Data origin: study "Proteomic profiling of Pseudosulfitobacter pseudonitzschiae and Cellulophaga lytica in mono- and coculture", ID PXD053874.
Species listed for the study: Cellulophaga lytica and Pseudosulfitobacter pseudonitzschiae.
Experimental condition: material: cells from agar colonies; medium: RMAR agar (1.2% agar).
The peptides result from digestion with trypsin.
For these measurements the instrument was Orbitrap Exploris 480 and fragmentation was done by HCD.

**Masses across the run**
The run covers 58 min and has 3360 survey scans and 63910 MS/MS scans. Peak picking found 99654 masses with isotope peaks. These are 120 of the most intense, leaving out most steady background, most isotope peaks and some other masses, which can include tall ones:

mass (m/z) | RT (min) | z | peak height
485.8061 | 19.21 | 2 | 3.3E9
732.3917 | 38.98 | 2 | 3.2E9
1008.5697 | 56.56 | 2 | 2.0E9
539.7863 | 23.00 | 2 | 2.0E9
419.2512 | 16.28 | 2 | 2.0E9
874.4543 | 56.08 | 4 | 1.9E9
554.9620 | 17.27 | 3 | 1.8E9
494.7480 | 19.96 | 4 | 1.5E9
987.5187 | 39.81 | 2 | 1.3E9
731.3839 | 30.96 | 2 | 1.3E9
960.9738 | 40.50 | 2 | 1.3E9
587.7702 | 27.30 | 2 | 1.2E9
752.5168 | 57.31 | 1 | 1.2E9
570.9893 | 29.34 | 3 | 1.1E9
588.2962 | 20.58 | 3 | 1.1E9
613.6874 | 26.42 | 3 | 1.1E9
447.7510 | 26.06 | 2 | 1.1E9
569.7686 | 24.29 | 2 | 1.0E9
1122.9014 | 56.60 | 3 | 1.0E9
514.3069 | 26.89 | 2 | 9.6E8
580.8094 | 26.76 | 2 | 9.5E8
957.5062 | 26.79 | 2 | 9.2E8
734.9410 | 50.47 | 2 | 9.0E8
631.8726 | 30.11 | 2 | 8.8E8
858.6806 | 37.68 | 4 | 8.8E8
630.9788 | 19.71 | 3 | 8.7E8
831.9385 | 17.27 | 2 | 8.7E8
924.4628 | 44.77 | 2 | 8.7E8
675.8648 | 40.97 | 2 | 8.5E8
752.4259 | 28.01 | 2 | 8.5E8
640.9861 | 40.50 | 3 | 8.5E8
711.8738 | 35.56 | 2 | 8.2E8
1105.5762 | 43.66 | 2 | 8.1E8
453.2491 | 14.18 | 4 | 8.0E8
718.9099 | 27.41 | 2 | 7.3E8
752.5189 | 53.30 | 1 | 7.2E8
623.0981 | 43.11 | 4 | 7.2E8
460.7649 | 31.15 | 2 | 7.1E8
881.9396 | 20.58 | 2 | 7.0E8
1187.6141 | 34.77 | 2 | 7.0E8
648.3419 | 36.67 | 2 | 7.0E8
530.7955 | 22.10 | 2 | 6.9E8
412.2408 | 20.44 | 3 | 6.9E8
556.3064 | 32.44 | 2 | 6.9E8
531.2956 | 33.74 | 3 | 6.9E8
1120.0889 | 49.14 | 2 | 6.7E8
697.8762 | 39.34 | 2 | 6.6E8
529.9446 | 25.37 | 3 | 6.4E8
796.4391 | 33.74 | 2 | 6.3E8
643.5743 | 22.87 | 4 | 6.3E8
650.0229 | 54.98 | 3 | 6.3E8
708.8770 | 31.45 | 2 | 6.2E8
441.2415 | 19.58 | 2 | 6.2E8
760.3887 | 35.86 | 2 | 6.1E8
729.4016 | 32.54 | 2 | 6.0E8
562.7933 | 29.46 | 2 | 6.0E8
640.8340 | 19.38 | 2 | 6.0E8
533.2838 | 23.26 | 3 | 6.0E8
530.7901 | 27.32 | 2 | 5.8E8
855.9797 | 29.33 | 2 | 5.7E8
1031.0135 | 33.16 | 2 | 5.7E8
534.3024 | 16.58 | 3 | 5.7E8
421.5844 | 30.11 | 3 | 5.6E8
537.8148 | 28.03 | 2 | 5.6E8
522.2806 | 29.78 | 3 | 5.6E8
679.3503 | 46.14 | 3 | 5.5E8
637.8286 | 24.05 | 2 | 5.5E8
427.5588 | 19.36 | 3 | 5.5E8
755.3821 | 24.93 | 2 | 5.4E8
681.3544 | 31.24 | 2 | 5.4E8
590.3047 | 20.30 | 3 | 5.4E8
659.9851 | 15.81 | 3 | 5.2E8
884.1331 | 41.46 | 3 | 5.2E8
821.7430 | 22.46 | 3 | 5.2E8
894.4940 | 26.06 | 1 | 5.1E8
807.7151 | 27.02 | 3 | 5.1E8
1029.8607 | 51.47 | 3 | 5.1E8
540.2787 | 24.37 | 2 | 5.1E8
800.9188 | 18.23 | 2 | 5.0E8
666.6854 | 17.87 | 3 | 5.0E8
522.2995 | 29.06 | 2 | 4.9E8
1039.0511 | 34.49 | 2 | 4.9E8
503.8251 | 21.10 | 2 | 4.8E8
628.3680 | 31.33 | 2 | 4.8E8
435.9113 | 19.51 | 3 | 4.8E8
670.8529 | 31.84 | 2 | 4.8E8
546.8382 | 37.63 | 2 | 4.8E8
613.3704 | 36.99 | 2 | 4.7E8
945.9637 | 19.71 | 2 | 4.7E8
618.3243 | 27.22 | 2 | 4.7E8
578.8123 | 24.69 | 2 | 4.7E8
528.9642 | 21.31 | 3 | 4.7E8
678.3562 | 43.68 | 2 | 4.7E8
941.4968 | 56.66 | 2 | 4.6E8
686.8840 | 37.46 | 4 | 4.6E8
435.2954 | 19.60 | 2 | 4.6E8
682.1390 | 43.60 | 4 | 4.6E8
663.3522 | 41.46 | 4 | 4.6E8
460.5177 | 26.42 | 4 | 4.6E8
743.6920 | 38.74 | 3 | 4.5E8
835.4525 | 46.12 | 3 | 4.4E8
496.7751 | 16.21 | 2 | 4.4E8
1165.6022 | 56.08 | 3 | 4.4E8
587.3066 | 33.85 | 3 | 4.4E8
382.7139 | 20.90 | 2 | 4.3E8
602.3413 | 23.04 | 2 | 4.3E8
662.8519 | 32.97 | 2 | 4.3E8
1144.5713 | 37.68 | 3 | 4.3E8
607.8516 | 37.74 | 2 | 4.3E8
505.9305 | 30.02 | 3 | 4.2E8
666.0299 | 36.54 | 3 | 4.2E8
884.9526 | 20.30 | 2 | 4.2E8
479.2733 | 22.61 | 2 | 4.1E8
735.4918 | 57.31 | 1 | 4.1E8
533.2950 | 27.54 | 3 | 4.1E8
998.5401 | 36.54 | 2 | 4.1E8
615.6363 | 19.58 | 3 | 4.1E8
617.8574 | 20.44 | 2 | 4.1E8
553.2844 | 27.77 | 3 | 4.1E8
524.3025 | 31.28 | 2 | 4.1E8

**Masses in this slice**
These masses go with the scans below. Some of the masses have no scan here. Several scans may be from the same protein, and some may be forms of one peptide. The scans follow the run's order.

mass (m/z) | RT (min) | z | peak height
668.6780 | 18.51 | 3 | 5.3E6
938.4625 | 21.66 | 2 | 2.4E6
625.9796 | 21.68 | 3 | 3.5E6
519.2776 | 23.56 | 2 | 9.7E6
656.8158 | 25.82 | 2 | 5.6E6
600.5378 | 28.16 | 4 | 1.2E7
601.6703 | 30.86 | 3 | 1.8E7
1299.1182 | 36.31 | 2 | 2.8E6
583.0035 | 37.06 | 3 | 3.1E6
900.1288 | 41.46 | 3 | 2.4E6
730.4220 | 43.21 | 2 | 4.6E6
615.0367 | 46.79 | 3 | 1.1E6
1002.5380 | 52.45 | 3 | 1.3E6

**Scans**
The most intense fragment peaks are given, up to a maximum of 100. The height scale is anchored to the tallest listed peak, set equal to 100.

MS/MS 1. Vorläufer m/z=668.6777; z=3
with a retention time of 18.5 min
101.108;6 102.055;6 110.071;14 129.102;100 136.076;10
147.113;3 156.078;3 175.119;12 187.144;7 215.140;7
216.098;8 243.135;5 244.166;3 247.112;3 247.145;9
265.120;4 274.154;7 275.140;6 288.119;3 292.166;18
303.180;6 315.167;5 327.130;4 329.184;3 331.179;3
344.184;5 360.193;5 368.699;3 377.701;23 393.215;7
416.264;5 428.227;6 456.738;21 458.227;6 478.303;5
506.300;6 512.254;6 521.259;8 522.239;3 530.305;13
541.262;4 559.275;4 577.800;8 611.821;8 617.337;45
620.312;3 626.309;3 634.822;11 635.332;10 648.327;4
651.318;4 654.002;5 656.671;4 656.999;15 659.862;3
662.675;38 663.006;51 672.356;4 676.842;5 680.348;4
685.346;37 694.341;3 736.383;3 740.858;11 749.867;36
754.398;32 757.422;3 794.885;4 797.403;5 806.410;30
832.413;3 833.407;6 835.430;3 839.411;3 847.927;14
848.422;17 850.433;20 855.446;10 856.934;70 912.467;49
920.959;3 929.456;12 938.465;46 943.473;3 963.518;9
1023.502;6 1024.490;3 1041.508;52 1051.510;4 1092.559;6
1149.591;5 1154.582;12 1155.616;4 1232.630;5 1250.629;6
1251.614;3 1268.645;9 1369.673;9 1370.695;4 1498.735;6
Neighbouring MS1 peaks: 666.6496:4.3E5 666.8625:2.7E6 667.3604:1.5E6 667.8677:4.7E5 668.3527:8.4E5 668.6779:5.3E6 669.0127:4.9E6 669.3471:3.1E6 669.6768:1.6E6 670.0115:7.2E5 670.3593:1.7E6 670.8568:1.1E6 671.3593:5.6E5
Identified fragments:
| m/z | ion |
|---|---|
| 856.934 | y_15²⁺ |
| 1041.508 | y_9 |
| 663.006 | prec-NH3³⁺ |
| 912.467 | y_8 |
| 938.465 | y_16²⁺ |
| 617.337 | y_5 |
| 662.675 | prec-H2O³⁺ |
| 685.346 | y_12²⁺ |
| 749.867 | y_13²⁺ |
| 754.398 | y_6 |
| 806.410 | y_14²⁺ |
| 377.701 | y_6²⁺ |
| 456.738 | y_8²⁺ |
| 850.433 | b_7 |
| 292.166 | b_2 |
| 848.422 | y_15-NH3²⁺ |
| 110.071 | immonium H |
| 847.927 | y_15-H2O²⁺ |
| 530.305 | y_4 |
| 1154.582 | y_10 |
| 175.119 | y_1 |
| 929.456 | y_16-H2O²⁺ |
| 740.858 | y_13-H2O²⁺ |
| 634.822 | y_11²⁺ |
| 136.076 | immonium Y |
| 855.446 | y_7 |
| 963.518 | b_8 |
| 1369.673 | y_12 |
| 1268.645 | y_11 |
| 521.259 | y_9²⁺ |
| 216.098 | internal-TN |
| 577.800 | y_10²⁺ |
| 215.140 | internal-TL |
| 187.144 | internal-TL-CO |
| 274.154 | b_2-H2O |
| 393.215 | b_3 |
| 512.254 | y_9-H2O²⁺ |
| 275.140 | b_2-NH3 |
| 458.227 | internal-LETN |
| 102.055 | immonium E |
| 428.227 | y_7²⁺ |
| 1023.502 | y_9-H2O |
| 101.108 | a_1 |
| 1498.735 | y_13 |
| 1092.559 | b_9 |
| 1250.629 | b_11 |
| 303.180 | y_2 |
| 506.300 | b_4 |
| 833.407 | b_7-NH3 |
| 315.167 | internal-SNI |
| 243.135 | internal-LE |
| 1232.630 | b_11-H2O |
| 1149.591 | b_10 |
| 416.264 | y_3 |
| 344.184 | internal-TLE |
| 797.403 | y_14-H2O²⁺ |
| 478.303 | a_4 |
| 794.885 | b_14²⁺ |
| 265.120 | internal-YT |
| 736.383 | b_6 |
| 832.413 | b_7-H2O |
| 1251.614 | y_11-NH3 |
| 694.341 | b_12²⁺ |
| 626.309 | y_11-NH3²⁺ |
| 1024.490 | y_9-NH3 |
| 288.119 | internal-EGT |
| 368.699 | b_6²⁺ |
| 329.184 | internal-TNI |
Suggested sequence: KYTLETNIEGTHSNIQR
Estimated probability: 0.99
Could also be: none close

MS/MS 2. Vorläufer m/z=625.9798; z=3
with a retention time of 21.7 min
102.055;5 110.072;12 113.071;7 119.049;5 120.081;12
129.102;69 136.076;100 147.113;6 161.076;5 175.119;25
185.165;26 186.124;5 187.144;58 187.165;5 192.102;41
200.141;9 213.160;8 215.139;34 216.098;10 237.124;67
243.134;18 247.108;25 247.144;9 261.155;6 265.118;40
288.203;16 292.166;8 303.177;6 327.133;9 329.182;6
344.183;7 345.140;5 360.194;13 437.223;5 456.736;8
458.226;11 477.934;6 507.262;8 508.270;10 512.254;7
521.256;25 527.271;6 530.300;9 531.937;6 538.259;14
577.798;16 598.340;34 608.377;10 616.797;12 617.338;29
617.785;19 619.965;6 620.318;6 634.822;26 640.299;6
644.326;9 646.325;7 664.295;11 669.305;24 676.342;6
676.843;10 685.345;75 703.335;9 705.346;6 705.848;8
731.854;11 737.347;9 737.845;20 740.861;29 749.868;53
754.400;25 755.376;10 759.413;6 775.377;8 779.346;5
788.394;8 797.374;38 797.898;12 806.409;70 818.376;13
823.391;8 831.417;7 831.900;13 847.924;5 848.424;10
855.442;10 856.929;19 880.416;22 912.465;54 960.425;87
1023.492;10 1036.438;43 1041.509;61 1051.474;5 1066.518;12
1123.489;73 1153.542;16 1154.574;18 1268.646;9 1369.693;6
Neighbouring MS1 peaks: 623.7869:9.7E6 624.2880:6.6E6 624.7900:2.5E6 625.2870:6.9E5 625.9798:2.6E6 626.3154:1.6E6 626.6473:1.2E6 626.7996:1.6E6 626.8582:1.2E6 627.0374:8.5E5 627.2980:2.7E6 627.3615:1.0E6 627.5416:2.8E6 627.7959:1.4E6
Against scan 1, this peptide measures about 128.09 Da lighter. The peaks in common include that scan's y_10²⁺, y_11, y_11²⁺, y_12, y_12²⁺, y_13²⁺, y_14²⁺ and y_15²⁺. Moved by the same mass: that scan's b_3 to 265.118 (b_2 here).
Identified fragments:
| m/z | ion |
|---|---|
| 136.076 | immonium Y |
| 685.345 | y_12²⁺ |
| 806.409 | y_14²⁺ |
| 237.124 | a_2 |
| 1041.509 | y_9 |
| 187.144 | internal-TL-CO |
| 912.465 | y_8 |
| 749.868 | y_13²⁺ |
| 265.118 | b_2 |
| 215.139 | internal-TL |
| 617.338 | y_5 |
| 740.861 | y_13-H2O²⁺ |
| 634.822 | y_11²⁺ |
| 247.108 | b_2-H2O |
| 754.400 | y_6 |
| 175.119 | y_1 |
| 521.256 | y_9²⁺ |
| 856.929 | y_15²⁺ |
| 243.134 | internal-LE |
| 577.798 | y_10²⁺ |
| 360.194 | b_3-H2O |
| 110.072 | immonium H |
| 797.898 | y_14-NH3²⁺ |
| 458.226 | internal-LETN |
| 1023.492 | y_9-H2O |
| 848.424 | y_15-NH3²⁺ |
| 855.442 | y_7 |
| 216.098 | internal-TN |
| 676.843 | y_12-H2O²⁺ isotope |
| 327.133 | internal-ETN-H2O |
| 530.300 | y_4 |
| 1268.646 | y_11 |
| 456.736 | y_8²⁺ |
| 344.183 | internal-TLE |
| 512.254 | y_9-H2O²⁺ |
| 676.342 | y_12-H2O²⁺ |
| 1369.693 | y_12 |
| 329.182 | internal-TNI |
| 303.177 | y_2 |
| 102.055 | immonium E |
| 847.924 | y_15-H2O²⁺ |
| 345.140 | internal-ETN |
Suggested sequence: YTLETNIEGTHSNIQR
Estimated probability: 0.99
Could also be: none close

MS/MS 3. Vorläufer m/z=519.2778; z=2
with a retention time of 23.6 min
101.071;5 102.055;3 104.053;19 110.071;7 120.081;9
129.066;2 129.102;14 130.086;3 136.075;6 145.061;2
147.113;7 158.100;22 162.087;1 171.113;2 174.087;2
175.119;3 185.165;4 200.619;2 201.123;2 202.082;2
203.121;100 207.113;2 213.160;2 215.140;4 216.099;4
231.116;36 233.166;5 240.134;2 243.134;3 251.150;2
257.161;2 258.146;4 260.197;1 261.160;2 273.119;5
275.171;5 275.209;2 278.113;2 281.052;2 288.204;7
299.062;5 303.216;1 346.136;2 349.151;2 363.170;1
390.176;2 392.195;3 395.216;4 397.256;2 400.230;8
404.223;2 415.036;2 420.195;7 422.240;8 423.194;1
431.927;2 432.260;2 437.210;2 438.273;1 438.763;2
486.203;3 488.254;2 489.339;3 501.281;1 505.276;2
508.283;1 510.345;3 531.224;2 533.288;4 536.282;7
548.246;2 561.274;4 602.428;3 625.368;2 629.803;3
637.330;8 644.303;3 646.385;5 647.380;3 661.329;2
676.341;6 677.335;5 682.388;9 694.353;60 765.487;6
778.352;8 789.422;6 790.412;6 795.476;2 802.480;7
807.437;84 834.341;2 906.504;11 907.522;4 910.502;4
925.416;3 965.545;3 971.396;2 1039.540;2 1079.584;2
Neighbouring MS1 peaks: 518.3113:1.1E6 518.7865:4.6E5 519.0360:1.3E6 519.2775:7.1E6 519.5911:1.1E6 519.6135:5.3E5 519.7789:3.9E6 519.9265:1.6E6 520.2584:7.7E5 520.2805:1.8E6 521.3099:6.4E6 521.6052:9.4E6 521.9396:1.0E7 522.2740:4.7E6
Identified fragments:
| m/z | ion |
|---|---|
| 203.121 | a_2 |
| 807.437 | y_7 |
| 694.353 | y_6 |
| 231.116 | b_2 |
| 104.053 | immonium M |
| 129.102 | y_1-H2O |
| 906.504 | y_8 |
| 120.081 | immonium F |
| 422.240 | y_3 |
| 637.330 | y_5 |
| 536.282 | y_4 |
| 147.113 | y_1 |
| 676.341 | y_6-H2O |
| 789.422 | y_7-H2O |
| 790.412 | y_7-NH3 |
| 101.071 | immonium Q |
| 275.171 | y_2 |
| 273.119 | internal-GTN |
| 258.146 | y_2-NH3 |
| 216.099 | internal-TN |
| 185.165 | internal-VI-CO |
| 395.216 | y_7-H2O²⁺ |
| 130.086 | y_1-NH3 |
| 390.176 | internal-NFQ |
| 257.161 | y_2-H2O |
| 171.113 | internal-IG |
| 404.223 | y_7²⁺ |
| 213.160 | internal-VI |
Suggested sequence: MVIGTNFQK
Estimated probability: 0.99
Could also be: none close
Looks chimeric with: NSSQTEDLGDLHLK (3+), giving b_2 202.082, y_2 260.197, y_3 397.256, y_5 625.368, y_6 682.388, y_7 795.476, y_8 910.502, y_9 1039.540

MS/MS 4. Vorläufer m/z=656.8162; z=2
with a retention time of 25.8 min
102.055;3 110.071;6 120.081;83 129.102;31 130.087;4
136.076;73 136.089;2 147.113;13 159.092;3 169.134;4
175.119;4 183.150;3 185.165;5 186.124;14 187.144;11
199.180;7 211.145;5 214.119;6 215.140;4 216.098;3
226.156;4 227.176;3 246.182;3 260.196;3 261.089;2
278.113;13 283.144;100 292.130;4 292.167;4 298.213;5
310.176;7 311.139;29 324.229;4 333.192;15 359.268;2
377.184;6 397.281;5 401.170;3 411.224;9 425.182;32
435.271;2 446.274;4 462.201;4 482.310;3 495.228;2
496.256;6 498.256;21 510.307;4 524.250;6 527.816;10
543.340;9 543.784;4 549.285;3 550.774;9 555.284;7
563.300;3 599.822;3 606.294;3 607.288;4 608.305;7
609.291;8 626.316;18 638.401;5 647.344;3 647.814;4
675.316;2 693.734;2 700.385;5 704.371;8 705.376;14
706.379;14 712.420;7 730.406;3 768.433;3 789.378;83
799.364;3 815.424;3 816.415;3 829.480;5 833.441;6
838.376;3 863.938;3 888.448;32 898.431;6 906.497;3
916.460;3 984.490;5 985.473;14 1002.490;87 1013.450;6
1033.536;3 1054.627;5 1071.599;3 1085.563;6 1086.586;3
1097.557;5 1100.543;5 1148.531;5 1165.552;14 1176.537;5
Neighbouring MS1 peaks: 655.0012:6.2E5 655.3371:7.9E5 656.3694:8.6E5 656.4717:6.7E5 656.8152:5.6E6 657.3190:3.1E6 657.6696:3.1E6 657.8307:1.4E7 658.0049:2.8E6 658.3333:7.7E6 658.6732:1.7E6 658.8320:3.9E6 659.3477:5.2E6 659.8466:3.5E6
Identified fragments:
| m/z | ion |
|---|---|
| 283.144 | a_2 |
| 1002.490 | y_8 |
| 120.081 | immonium F |
| 789.378 | y_6 |
| 136.076 | immonium Y |
| 425.182 | b_3 |
| 888.448 | y_7 |
| 129.102 | y_1-H2O |
| 311.139 | b_2 |
| 498.256 | y_4 |
| 626.316 | y_5 |
| 1165.552 | y_9 |
| 186.124 | internal-NV-CO |
| 147.113 | y_1 |
| 278.113 | internal-YN |
| 411.224 | y_3 |
| 609.291 | y_5-NH3 |
| 310.176 | y_2 |
| 608.305 | y_5-H2O |
| 214.119 | internal-NV |
| 377.184 | internal-YNV |
| 496.256 | a_4 |
| 524.250 | b_4 |
| 1148.531 | y_9-NH3 |
| 130.087 | y_1-NH3 |
| 647.814 | prec-H2O²⁺ |
| 292.130 | internal-YQ |
| 292.167 | y_2-H2O |
| 216.098 | internal-QS |
Suggested sequence: FYNVYQSTYK
Estimated probability: 0.99
Could also be: none close

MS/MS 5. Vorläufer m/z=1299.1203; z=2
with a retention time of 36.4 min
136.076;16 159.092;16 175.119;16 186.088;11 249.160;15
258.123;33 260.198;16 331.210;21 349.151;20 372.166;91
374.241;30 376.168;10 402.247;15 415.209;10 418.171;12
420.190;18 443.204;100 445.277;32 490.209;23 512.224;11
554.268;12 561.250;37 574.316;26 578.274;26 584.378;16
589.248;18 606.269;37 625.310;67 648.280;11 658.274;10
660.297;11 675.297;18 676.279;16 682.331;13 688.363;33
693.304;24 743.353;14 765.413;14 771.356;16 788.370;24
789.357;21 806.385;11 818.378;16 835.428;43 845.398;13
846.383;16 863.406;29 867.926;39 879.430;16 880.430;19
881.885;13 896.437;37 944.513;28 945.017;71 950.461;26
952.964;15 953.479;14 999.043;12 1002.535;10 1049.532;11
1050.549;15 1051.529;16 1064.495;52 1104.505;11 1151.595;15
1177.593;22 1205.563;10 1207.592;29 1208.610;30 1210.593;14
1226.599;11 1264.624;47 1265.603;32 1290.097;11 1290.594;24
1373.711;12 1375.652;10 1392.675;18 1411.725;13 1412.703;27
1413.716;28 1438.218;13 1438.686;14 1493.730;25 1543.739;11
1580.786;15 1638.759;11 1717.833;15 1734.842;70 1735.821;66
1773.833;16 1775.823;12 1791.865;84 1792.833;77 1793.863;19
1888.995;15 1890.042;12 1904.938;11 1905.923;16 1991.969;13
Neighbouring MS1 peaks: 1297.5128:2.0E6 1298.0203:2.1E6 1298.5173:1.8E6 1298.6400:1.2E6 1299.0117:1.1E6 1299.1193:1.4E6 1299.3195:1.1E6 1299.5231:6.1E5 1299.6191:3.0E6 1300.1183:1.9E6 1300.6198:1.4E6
Identified fragments:
| m/z | ion |
|---|---|
| 443.204 | b_4 |
| 372.166 | b_3 |
| 1791.865 | y_17 |
| 1734.842 | y_16 |
| 1064.495 | y_9 |
| 1264.624 | y_11 |
| 835.428 | y_7 |
| 867.926 | y_16²⁺ |
| 896.437 | y_17²⁺ |
| 606.269 | b_5 |
| 258.123 | b_2 |
| 688.363 | y_6 |
| 445.277 | y_4 |
| 374.241 | y_3 |
| 863.406 | b_8 |
| 578.274 | a_5 |
| 950.461 | y_8 |
| 574.316 | y_5 |
| 1493.730 | y_13 |
| 693.304 | b_6 |
| 788.370 | b_7-H2O |
| 1290.594 | prec-NH3²⁺ |
| 1177.593 | y_10 |
| 789.357 | b_7-NH3 |
| 349.151 | internal-NAY |
| 675.297 | b_6-H2O |
| 1392.675 | y_12 |
| 589.248 | b_5-NH3 |
| 676.279 | b_6-NH3 |
| 260.198 | y_2 |
| 846.383 | b_8-NH3 |
| 1773.833 | y_17-H2O |
| 159.092 | immonium W |
| 136.076 | immonium Y |
| 952.964 | y_18²⁺ |
| 1717.833 | y_16-NH3 |
| 845.398 | b_8-H2O |
| 1991.969 | y_19 |
| 806.385 | b_7 |
| 186.088 | internal-NA |
| 1104.505 | b_11 |
| 1290.097 | prec-H2O²⁺ |
| 1904.938 | y_18 |
| 1375.652 | y_12-NH3 |
| 1205.563 | b_12 |
| 415.209 | a_4 |
Suggested sequence: AWNAYSLGPGSTQSLNDFNEANLK
Estimated probability: 0.99
Could also be: none close

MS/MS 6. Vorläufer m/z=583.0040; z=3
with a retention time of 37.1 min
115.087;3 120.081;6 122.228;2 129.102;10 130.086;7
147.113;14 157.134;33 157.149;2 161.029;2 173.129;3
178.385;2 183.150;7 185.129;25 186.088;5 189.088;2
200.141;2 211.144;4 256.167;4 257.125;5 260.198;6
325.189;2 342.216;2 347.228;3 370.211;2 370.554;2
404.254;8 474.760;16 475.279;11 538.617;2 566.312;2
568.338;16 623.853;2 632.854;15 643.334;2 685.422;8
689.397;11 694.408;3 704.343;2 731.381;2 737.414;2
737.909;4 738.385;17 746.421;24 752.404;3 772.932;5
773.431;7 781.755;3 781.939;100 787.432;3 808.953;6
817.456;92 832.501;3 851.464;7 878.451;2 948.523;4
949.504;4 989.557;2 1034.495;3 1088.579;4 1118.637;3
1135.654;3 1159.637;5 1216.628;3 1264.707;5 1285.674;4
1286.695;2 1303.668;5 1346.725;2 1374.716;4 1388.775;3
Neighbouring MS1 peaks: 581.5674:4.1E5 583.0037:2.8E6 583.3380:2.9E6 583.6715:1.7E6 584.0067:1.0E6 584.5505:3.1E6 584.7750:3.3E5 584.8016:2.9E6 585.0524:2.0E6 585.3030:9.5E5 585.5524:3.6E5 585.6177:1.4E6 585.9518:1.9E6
Identified fragments:
| m/z | ion |
|---|---|
| 781.939 | y_14²⁺ |
| 817.456 | y_15²⁺ |
| 157.134 | a_2 |
| 185.129 | b_2 |
| 746.421 | y_13²⁺ |
| 568.338 | y_10²⁺ |
| 632.854 | y_11²⁺ |
| 147.113 | y_1 |
| 475.279 | y_5 |
| 689.397 | y_12²⁺ |
| 129.102 | y_1-H2O |
| 404.254 | y_4 |
| 685.422 | y_7 |
| 773.431 | y_14-NH3²⁺ |
| 183.150 | internal-PI-CO |
| 130.086 | y_1-NH3 |
| 120.081 | immonium F |
| 808.953 | y_15-NH3²⁺ |
| 260.198 | y_2 |
| 1159.637 | b_10 |
| 772.932 | y_14-H2O²⁺ |
| 186.088 | internal-AN |
| 1264.707 | y_11 |
| 257.125 | internal-AAN |
| 256.167 | b_3 |
| 737.909 | y_13-NH3²⁺ |
| 211.144 | internal-PI |
| 1135.654 | y_10 |
| 347.228 | y_3 |
| 832.501 | y_8 |
| 1118.637 | y_10-NH3 |
| 623.853 | y_11-H2O²⁺ |
| 370.211 | b_4 |
| 737.414 | y_13-H2O²⁺ |
| 342.216 | a_4 |
Suggested sequence: IAANLEFRFPIAGSIK
Estimated probability: 0.99
Could also be: none close

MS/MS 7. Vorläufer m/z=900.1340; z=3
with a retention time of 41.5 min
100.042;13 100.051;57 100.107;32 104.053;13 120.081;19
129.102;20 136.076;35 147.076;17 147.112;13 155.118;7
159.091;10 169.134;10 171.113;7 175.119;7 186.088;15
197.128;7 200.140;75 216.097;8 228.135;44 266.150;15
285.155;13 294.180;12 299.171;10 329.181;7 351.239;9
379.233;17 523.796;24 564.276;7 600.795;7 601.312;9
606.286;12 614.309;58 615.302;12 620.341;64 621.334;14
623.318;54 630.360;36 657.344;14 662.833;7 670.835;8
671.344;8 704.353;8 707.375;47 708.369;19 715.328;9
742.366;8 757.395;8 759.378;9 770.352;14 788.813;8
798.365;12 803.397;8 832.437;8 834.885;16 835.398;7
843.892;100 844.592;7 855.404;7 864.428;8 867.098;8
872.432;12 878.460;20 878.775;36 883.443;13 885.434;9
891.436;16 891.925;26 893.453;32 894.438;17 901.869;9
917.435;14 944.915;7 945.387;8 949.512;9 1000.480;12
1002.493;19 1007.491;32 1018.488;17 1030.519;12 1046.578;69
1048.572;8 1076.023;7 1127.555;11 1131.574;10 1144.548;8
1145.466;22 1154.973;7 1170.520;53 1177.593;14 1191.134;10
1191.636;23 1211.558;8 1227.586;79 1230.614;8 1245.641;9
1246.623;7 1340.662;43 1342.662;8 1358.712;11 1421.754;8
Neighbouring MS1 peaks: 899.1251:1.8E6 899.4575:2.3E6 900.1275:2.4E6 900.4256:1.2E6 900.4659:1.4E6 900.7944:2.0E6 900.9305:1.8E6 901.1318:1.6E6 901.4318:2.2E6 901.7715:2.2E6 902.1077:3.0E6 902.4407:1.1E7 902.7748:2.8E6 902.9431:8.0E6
Identified fragments:
| m/z | ion |
|---|---|
| 1227.586 | y_10 |
| 200.140 | a_2 |
| 620.341 | y_5 |
| 614.309 | b_11-H2O²⁺ |
| 623.318 | b_11²⁺ |
| 707.375 | y_6 |
| 228.135 | b_2 |
| 1340.662 | y_11 |
| 136.076 | immonium Y |
| 893.453 | y_7 |
| 1007.491 | y_8 |
| 129.102 | y_1-H2O |
| 120.081 | immonium F |
| 894.438 | prec-NH3³⁺ |
| 285.155 | b_3 |
| 147.112 | y_1 |
| 1030.519 | b_9 |
| 294.180 | y_2 |
| 1127.555 | b_10-NH3 |
| 1358.712 | b_12 |
| 159.091 | immonium W |
| 1245.641 | b_11 |
| 670.835 | y_11²⁺ |
| 671.344 | b_12-NH3²⁺ |
| 564.276 | b_10-NH3²⁺ |
| 329.181 | internal-NTI |
Suggested sequence: NIGLDKQNFNTILGYNWSPTQFK
Estimated probability: 0.90
Could also be: none close

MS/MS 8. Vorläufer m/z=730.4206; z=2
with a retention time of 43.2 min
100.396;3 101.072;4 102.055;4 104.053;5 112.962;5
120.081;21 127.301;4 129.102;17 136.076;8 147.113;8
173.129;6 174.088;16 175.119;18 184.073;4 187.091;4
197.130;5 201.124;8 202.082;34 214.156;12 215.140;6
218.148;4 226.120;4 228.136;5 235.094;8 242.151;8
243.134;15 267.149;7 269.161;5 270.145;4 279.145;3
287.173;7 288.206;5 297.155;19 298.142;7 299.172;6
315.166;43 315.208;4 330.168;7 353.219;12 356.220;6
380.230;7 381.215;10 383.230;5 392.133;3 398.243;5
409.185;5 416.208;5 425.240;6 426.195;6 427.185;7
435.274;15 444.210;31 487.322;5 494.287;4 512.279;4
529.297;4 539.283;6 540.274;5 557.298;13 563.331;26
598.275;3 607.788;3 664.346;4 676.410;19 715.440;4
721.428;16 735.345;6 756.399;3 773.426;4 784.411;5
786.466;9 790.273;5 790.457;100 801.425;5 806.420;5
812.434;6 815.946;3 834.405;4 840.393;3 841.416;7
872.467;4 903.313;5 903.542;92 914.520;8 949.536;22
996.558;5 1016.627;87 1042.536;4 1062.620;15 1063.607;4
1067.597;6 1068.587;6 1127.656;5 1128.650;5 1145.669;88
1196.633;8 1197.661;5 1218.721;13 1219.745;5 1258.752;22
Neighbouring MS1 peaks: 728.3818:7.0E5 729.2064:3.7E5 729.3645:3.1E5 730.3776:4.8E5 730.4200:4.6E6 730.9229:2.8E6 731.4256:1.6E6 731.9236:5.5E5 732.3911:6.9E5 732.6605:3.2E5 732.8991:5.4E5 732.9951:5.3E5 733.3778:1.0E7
Identified fragments:
| m/z | ion |
|---|---|
| 790.457 | y_6 |
| 903.542 | y_7 |
| 1145.669 | y_9 |
| 1016.627 | y_8 |
| 315.166 | b_3 |
| 202.082 | b_2 |
| 444.210 | b_4 |
| 563.331 | y_4 |
| 1258.752 | y_10 |
| 120.081 | immonium F |
| 676.410 | y_5 |
| 297.155 | b_3-H2O |
| 175.119 | y_1 |
| 174.088 | a_2 |
| 243.134 | internal-LE |
| 435.274 | y_3 |
| 557.298 | b_5 |
| 214.156 | internal-IQ-CO |
| 201.124 | internal-SL |
| 242.151 | internal-IQ |
| 298.142 | b_3-NH3 |
| 330.168 | internal-SLE |
| 427.185 | b_4-NH3 |
| 287.173 | a_3 |
| 426.195 | b_4-H2O |
| 539.283 | b_5-H2O |
| 173.129 | internal-SL-CO |
| 356.220 | internal-LEL |
| 215.140 | internal-LE-CO |
| 540.274 | b_5-NH3 |
| 228.136 | internal-IN |
| 1128.650 | y_9-NH3 |
| 288.206 | y_2 |
| 1127.656 | y_9-H2O |
| 101.072 | immonium Q |
| 102.055 | immonium E |
| 773.426 | y_6-NH3 |
| 529.297 | a_5 |
| 184.073 | b_2-H2O |
Suggested sequence: NSLELINIQFIR
Estimated probability: 0.99
Could also be: none close

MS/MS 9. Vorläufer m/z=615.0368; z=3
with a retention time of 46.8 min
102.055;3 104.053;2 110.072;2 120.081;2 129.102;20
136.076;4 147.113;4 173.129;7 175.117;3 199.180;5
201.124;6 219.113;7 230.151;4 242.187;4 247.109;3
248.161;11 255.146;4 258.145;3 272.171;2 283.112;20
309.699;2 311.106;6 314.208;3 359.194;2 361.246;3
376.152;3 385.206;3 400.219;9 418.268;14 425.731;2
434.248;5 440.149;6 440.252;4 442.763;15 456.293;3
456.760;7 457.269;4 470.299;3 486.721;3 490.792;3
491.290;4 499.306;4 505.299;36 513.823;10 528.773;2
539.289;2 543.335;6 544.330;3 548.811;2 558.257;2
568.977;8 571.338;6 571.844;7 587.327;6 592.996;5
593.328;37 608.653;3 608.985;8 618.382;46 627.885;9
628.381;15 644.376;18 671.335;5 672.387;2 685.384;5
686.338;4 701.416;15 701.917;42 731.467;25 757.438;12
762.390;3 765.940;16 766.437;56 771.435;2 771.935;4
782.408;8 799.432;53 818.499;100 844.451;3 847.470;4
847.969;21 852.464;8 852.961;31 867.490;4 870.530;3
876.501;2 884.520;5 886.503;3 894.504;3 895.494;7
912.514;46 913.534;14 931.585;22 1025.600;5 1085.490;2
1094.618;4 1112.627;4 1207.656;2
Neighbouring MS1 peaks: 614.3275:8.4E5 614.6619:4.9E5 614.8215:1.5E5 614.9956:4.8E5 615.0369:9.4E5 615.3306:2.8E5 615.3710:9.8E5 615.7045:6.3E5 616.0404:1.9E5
Identified fragments:
| m/z | ion |
|---|---|
| 818.499 | y_8 |
| 799.432 | b_8 |
| 912.514 | b_9 |
| 618.382 | y_6 |
| 505.299 | y_5 |
| 731.467 | y_7 |
| 931.585 | y_9 |
| 129.102 | y_1-H2O |
| 418.268 | y_4 |
| 248.161 | y_2 |
| 400.219 | b_8²⁺ |
| 782.408 | b_8-NH3 |
| 895.494 | b_9-NH3 |
| 456.760 | b_9²⁺ |
| 201.124 | y_4-NH3²⁺ |
| 685.384 | b_7 |
| 1025.600 | b_10 |
| 884.520 | a_9 |
| 1094.618 | b_11-H2O |
| 242.187 | b_2 |
| 147.113 | y_1 |
| 230.151 | y_2-H2O |
| 1112.627 | b_11 |
| 314.208 | internal-LLS |
| 258.145 | internal-ISG |
| 894.504 | b_9-H2O |
| 102.055 | immonium E |
| 470.299 | b_4 |
| 361.246 | y_3 |
| 771.435 | a_8 |
| 359.194 | internal-SGIT |
| 309.699 | y_6²⁺ |
Suggested sequence: IKVESAGNLLSLISGITK
Estimated probability: 0.99
Could also be: none close

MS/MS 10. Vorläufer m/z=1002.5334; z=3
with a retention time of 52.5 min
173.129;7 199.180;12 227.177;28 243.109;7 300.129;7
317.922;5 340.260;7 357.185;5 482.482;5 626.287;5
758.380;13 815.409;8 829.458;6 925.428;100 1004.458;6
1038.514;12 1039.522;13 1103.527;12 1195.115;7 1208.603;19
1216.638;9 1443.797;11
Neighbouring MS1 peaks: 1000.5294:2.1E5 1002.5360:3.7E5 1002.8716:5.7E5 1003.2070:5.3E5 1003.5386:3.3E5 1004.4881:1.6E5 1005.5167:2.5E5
Identified fragments:
| m/z | ion |
|---|---|
| 925.428 | y_8 |
| 227.177 | b_2 |
| 1039.522 | y_9 isotope |
| 1038.514 | y_9 |
| 199.180 | a_2 |
| 300.129 | internal-NQG |
| 243.109 | internal-NQ |
| 340.260 | b_3 |
| 626.287 | y_5 |
Suggested sequence: LIIPTGTSGFIDQVLNQGLIPTTSDNYK
Estimated probability: 0.60
Could also be: none close

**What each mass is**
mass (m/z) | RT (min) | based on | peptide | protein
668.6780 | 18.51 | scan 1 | KYTLETNIEGTHSNIQR | Surface antigen (D15) (F0RB82)
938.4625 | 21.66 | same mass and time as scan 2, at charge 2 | YTLETNIEGTHSNIQR | Surface antigen (D15) (F0RB82)
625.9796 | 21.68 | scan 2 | YTLETNIEGTHSNIQR | Surface antigen (D15) (F0RB82)
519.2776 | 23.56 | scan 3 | MVIGTNFQK | Surface antigen (D15) (F0RB82)
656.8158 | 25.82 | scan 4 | FYNVYQSTYK | Surface antigen (D15) (F0RB82)
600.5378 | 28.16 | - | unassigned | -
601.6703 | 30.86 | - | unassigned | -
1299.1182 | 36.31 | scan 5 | AWNAYSLGPGSTQSLNDFNEANLK | Surface antigen (D15) (F0RB82)
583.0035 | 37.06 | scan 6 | IAANLEFRFPIAGSIK | Surface antigen (D15) (F0RB82)
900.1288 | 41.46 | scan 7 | NIGLDKQNFNTILGYNWSPTQFK | Surface antigen (D15) (F0RB82)
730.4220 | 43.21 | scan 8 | NSLELINIQFIR | Surface antigen (D15) (F0RB82)
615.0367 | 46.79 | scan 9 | IKVESAGNLLSLISGITK | Surface antigen (D15) (F0RB82)
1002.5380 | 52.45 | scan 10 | LIIPTGTSGFIDQVLNQGLIPTTSDNYK (uncertain) | Surface antigen (D15) (F0RB82), if the peptide is right

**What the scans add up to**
- Scans 1, 2, 3, 4, 5, 6, 7, 8 and 9: 9 peptides of Surface antigen (D15) (Celly_0649, F0RB82). These scans cover residues 389-405, 482-513, 515-526, 533-542, 642-659 and 731-770 of its 858 residues. Scan 10 may belong here too.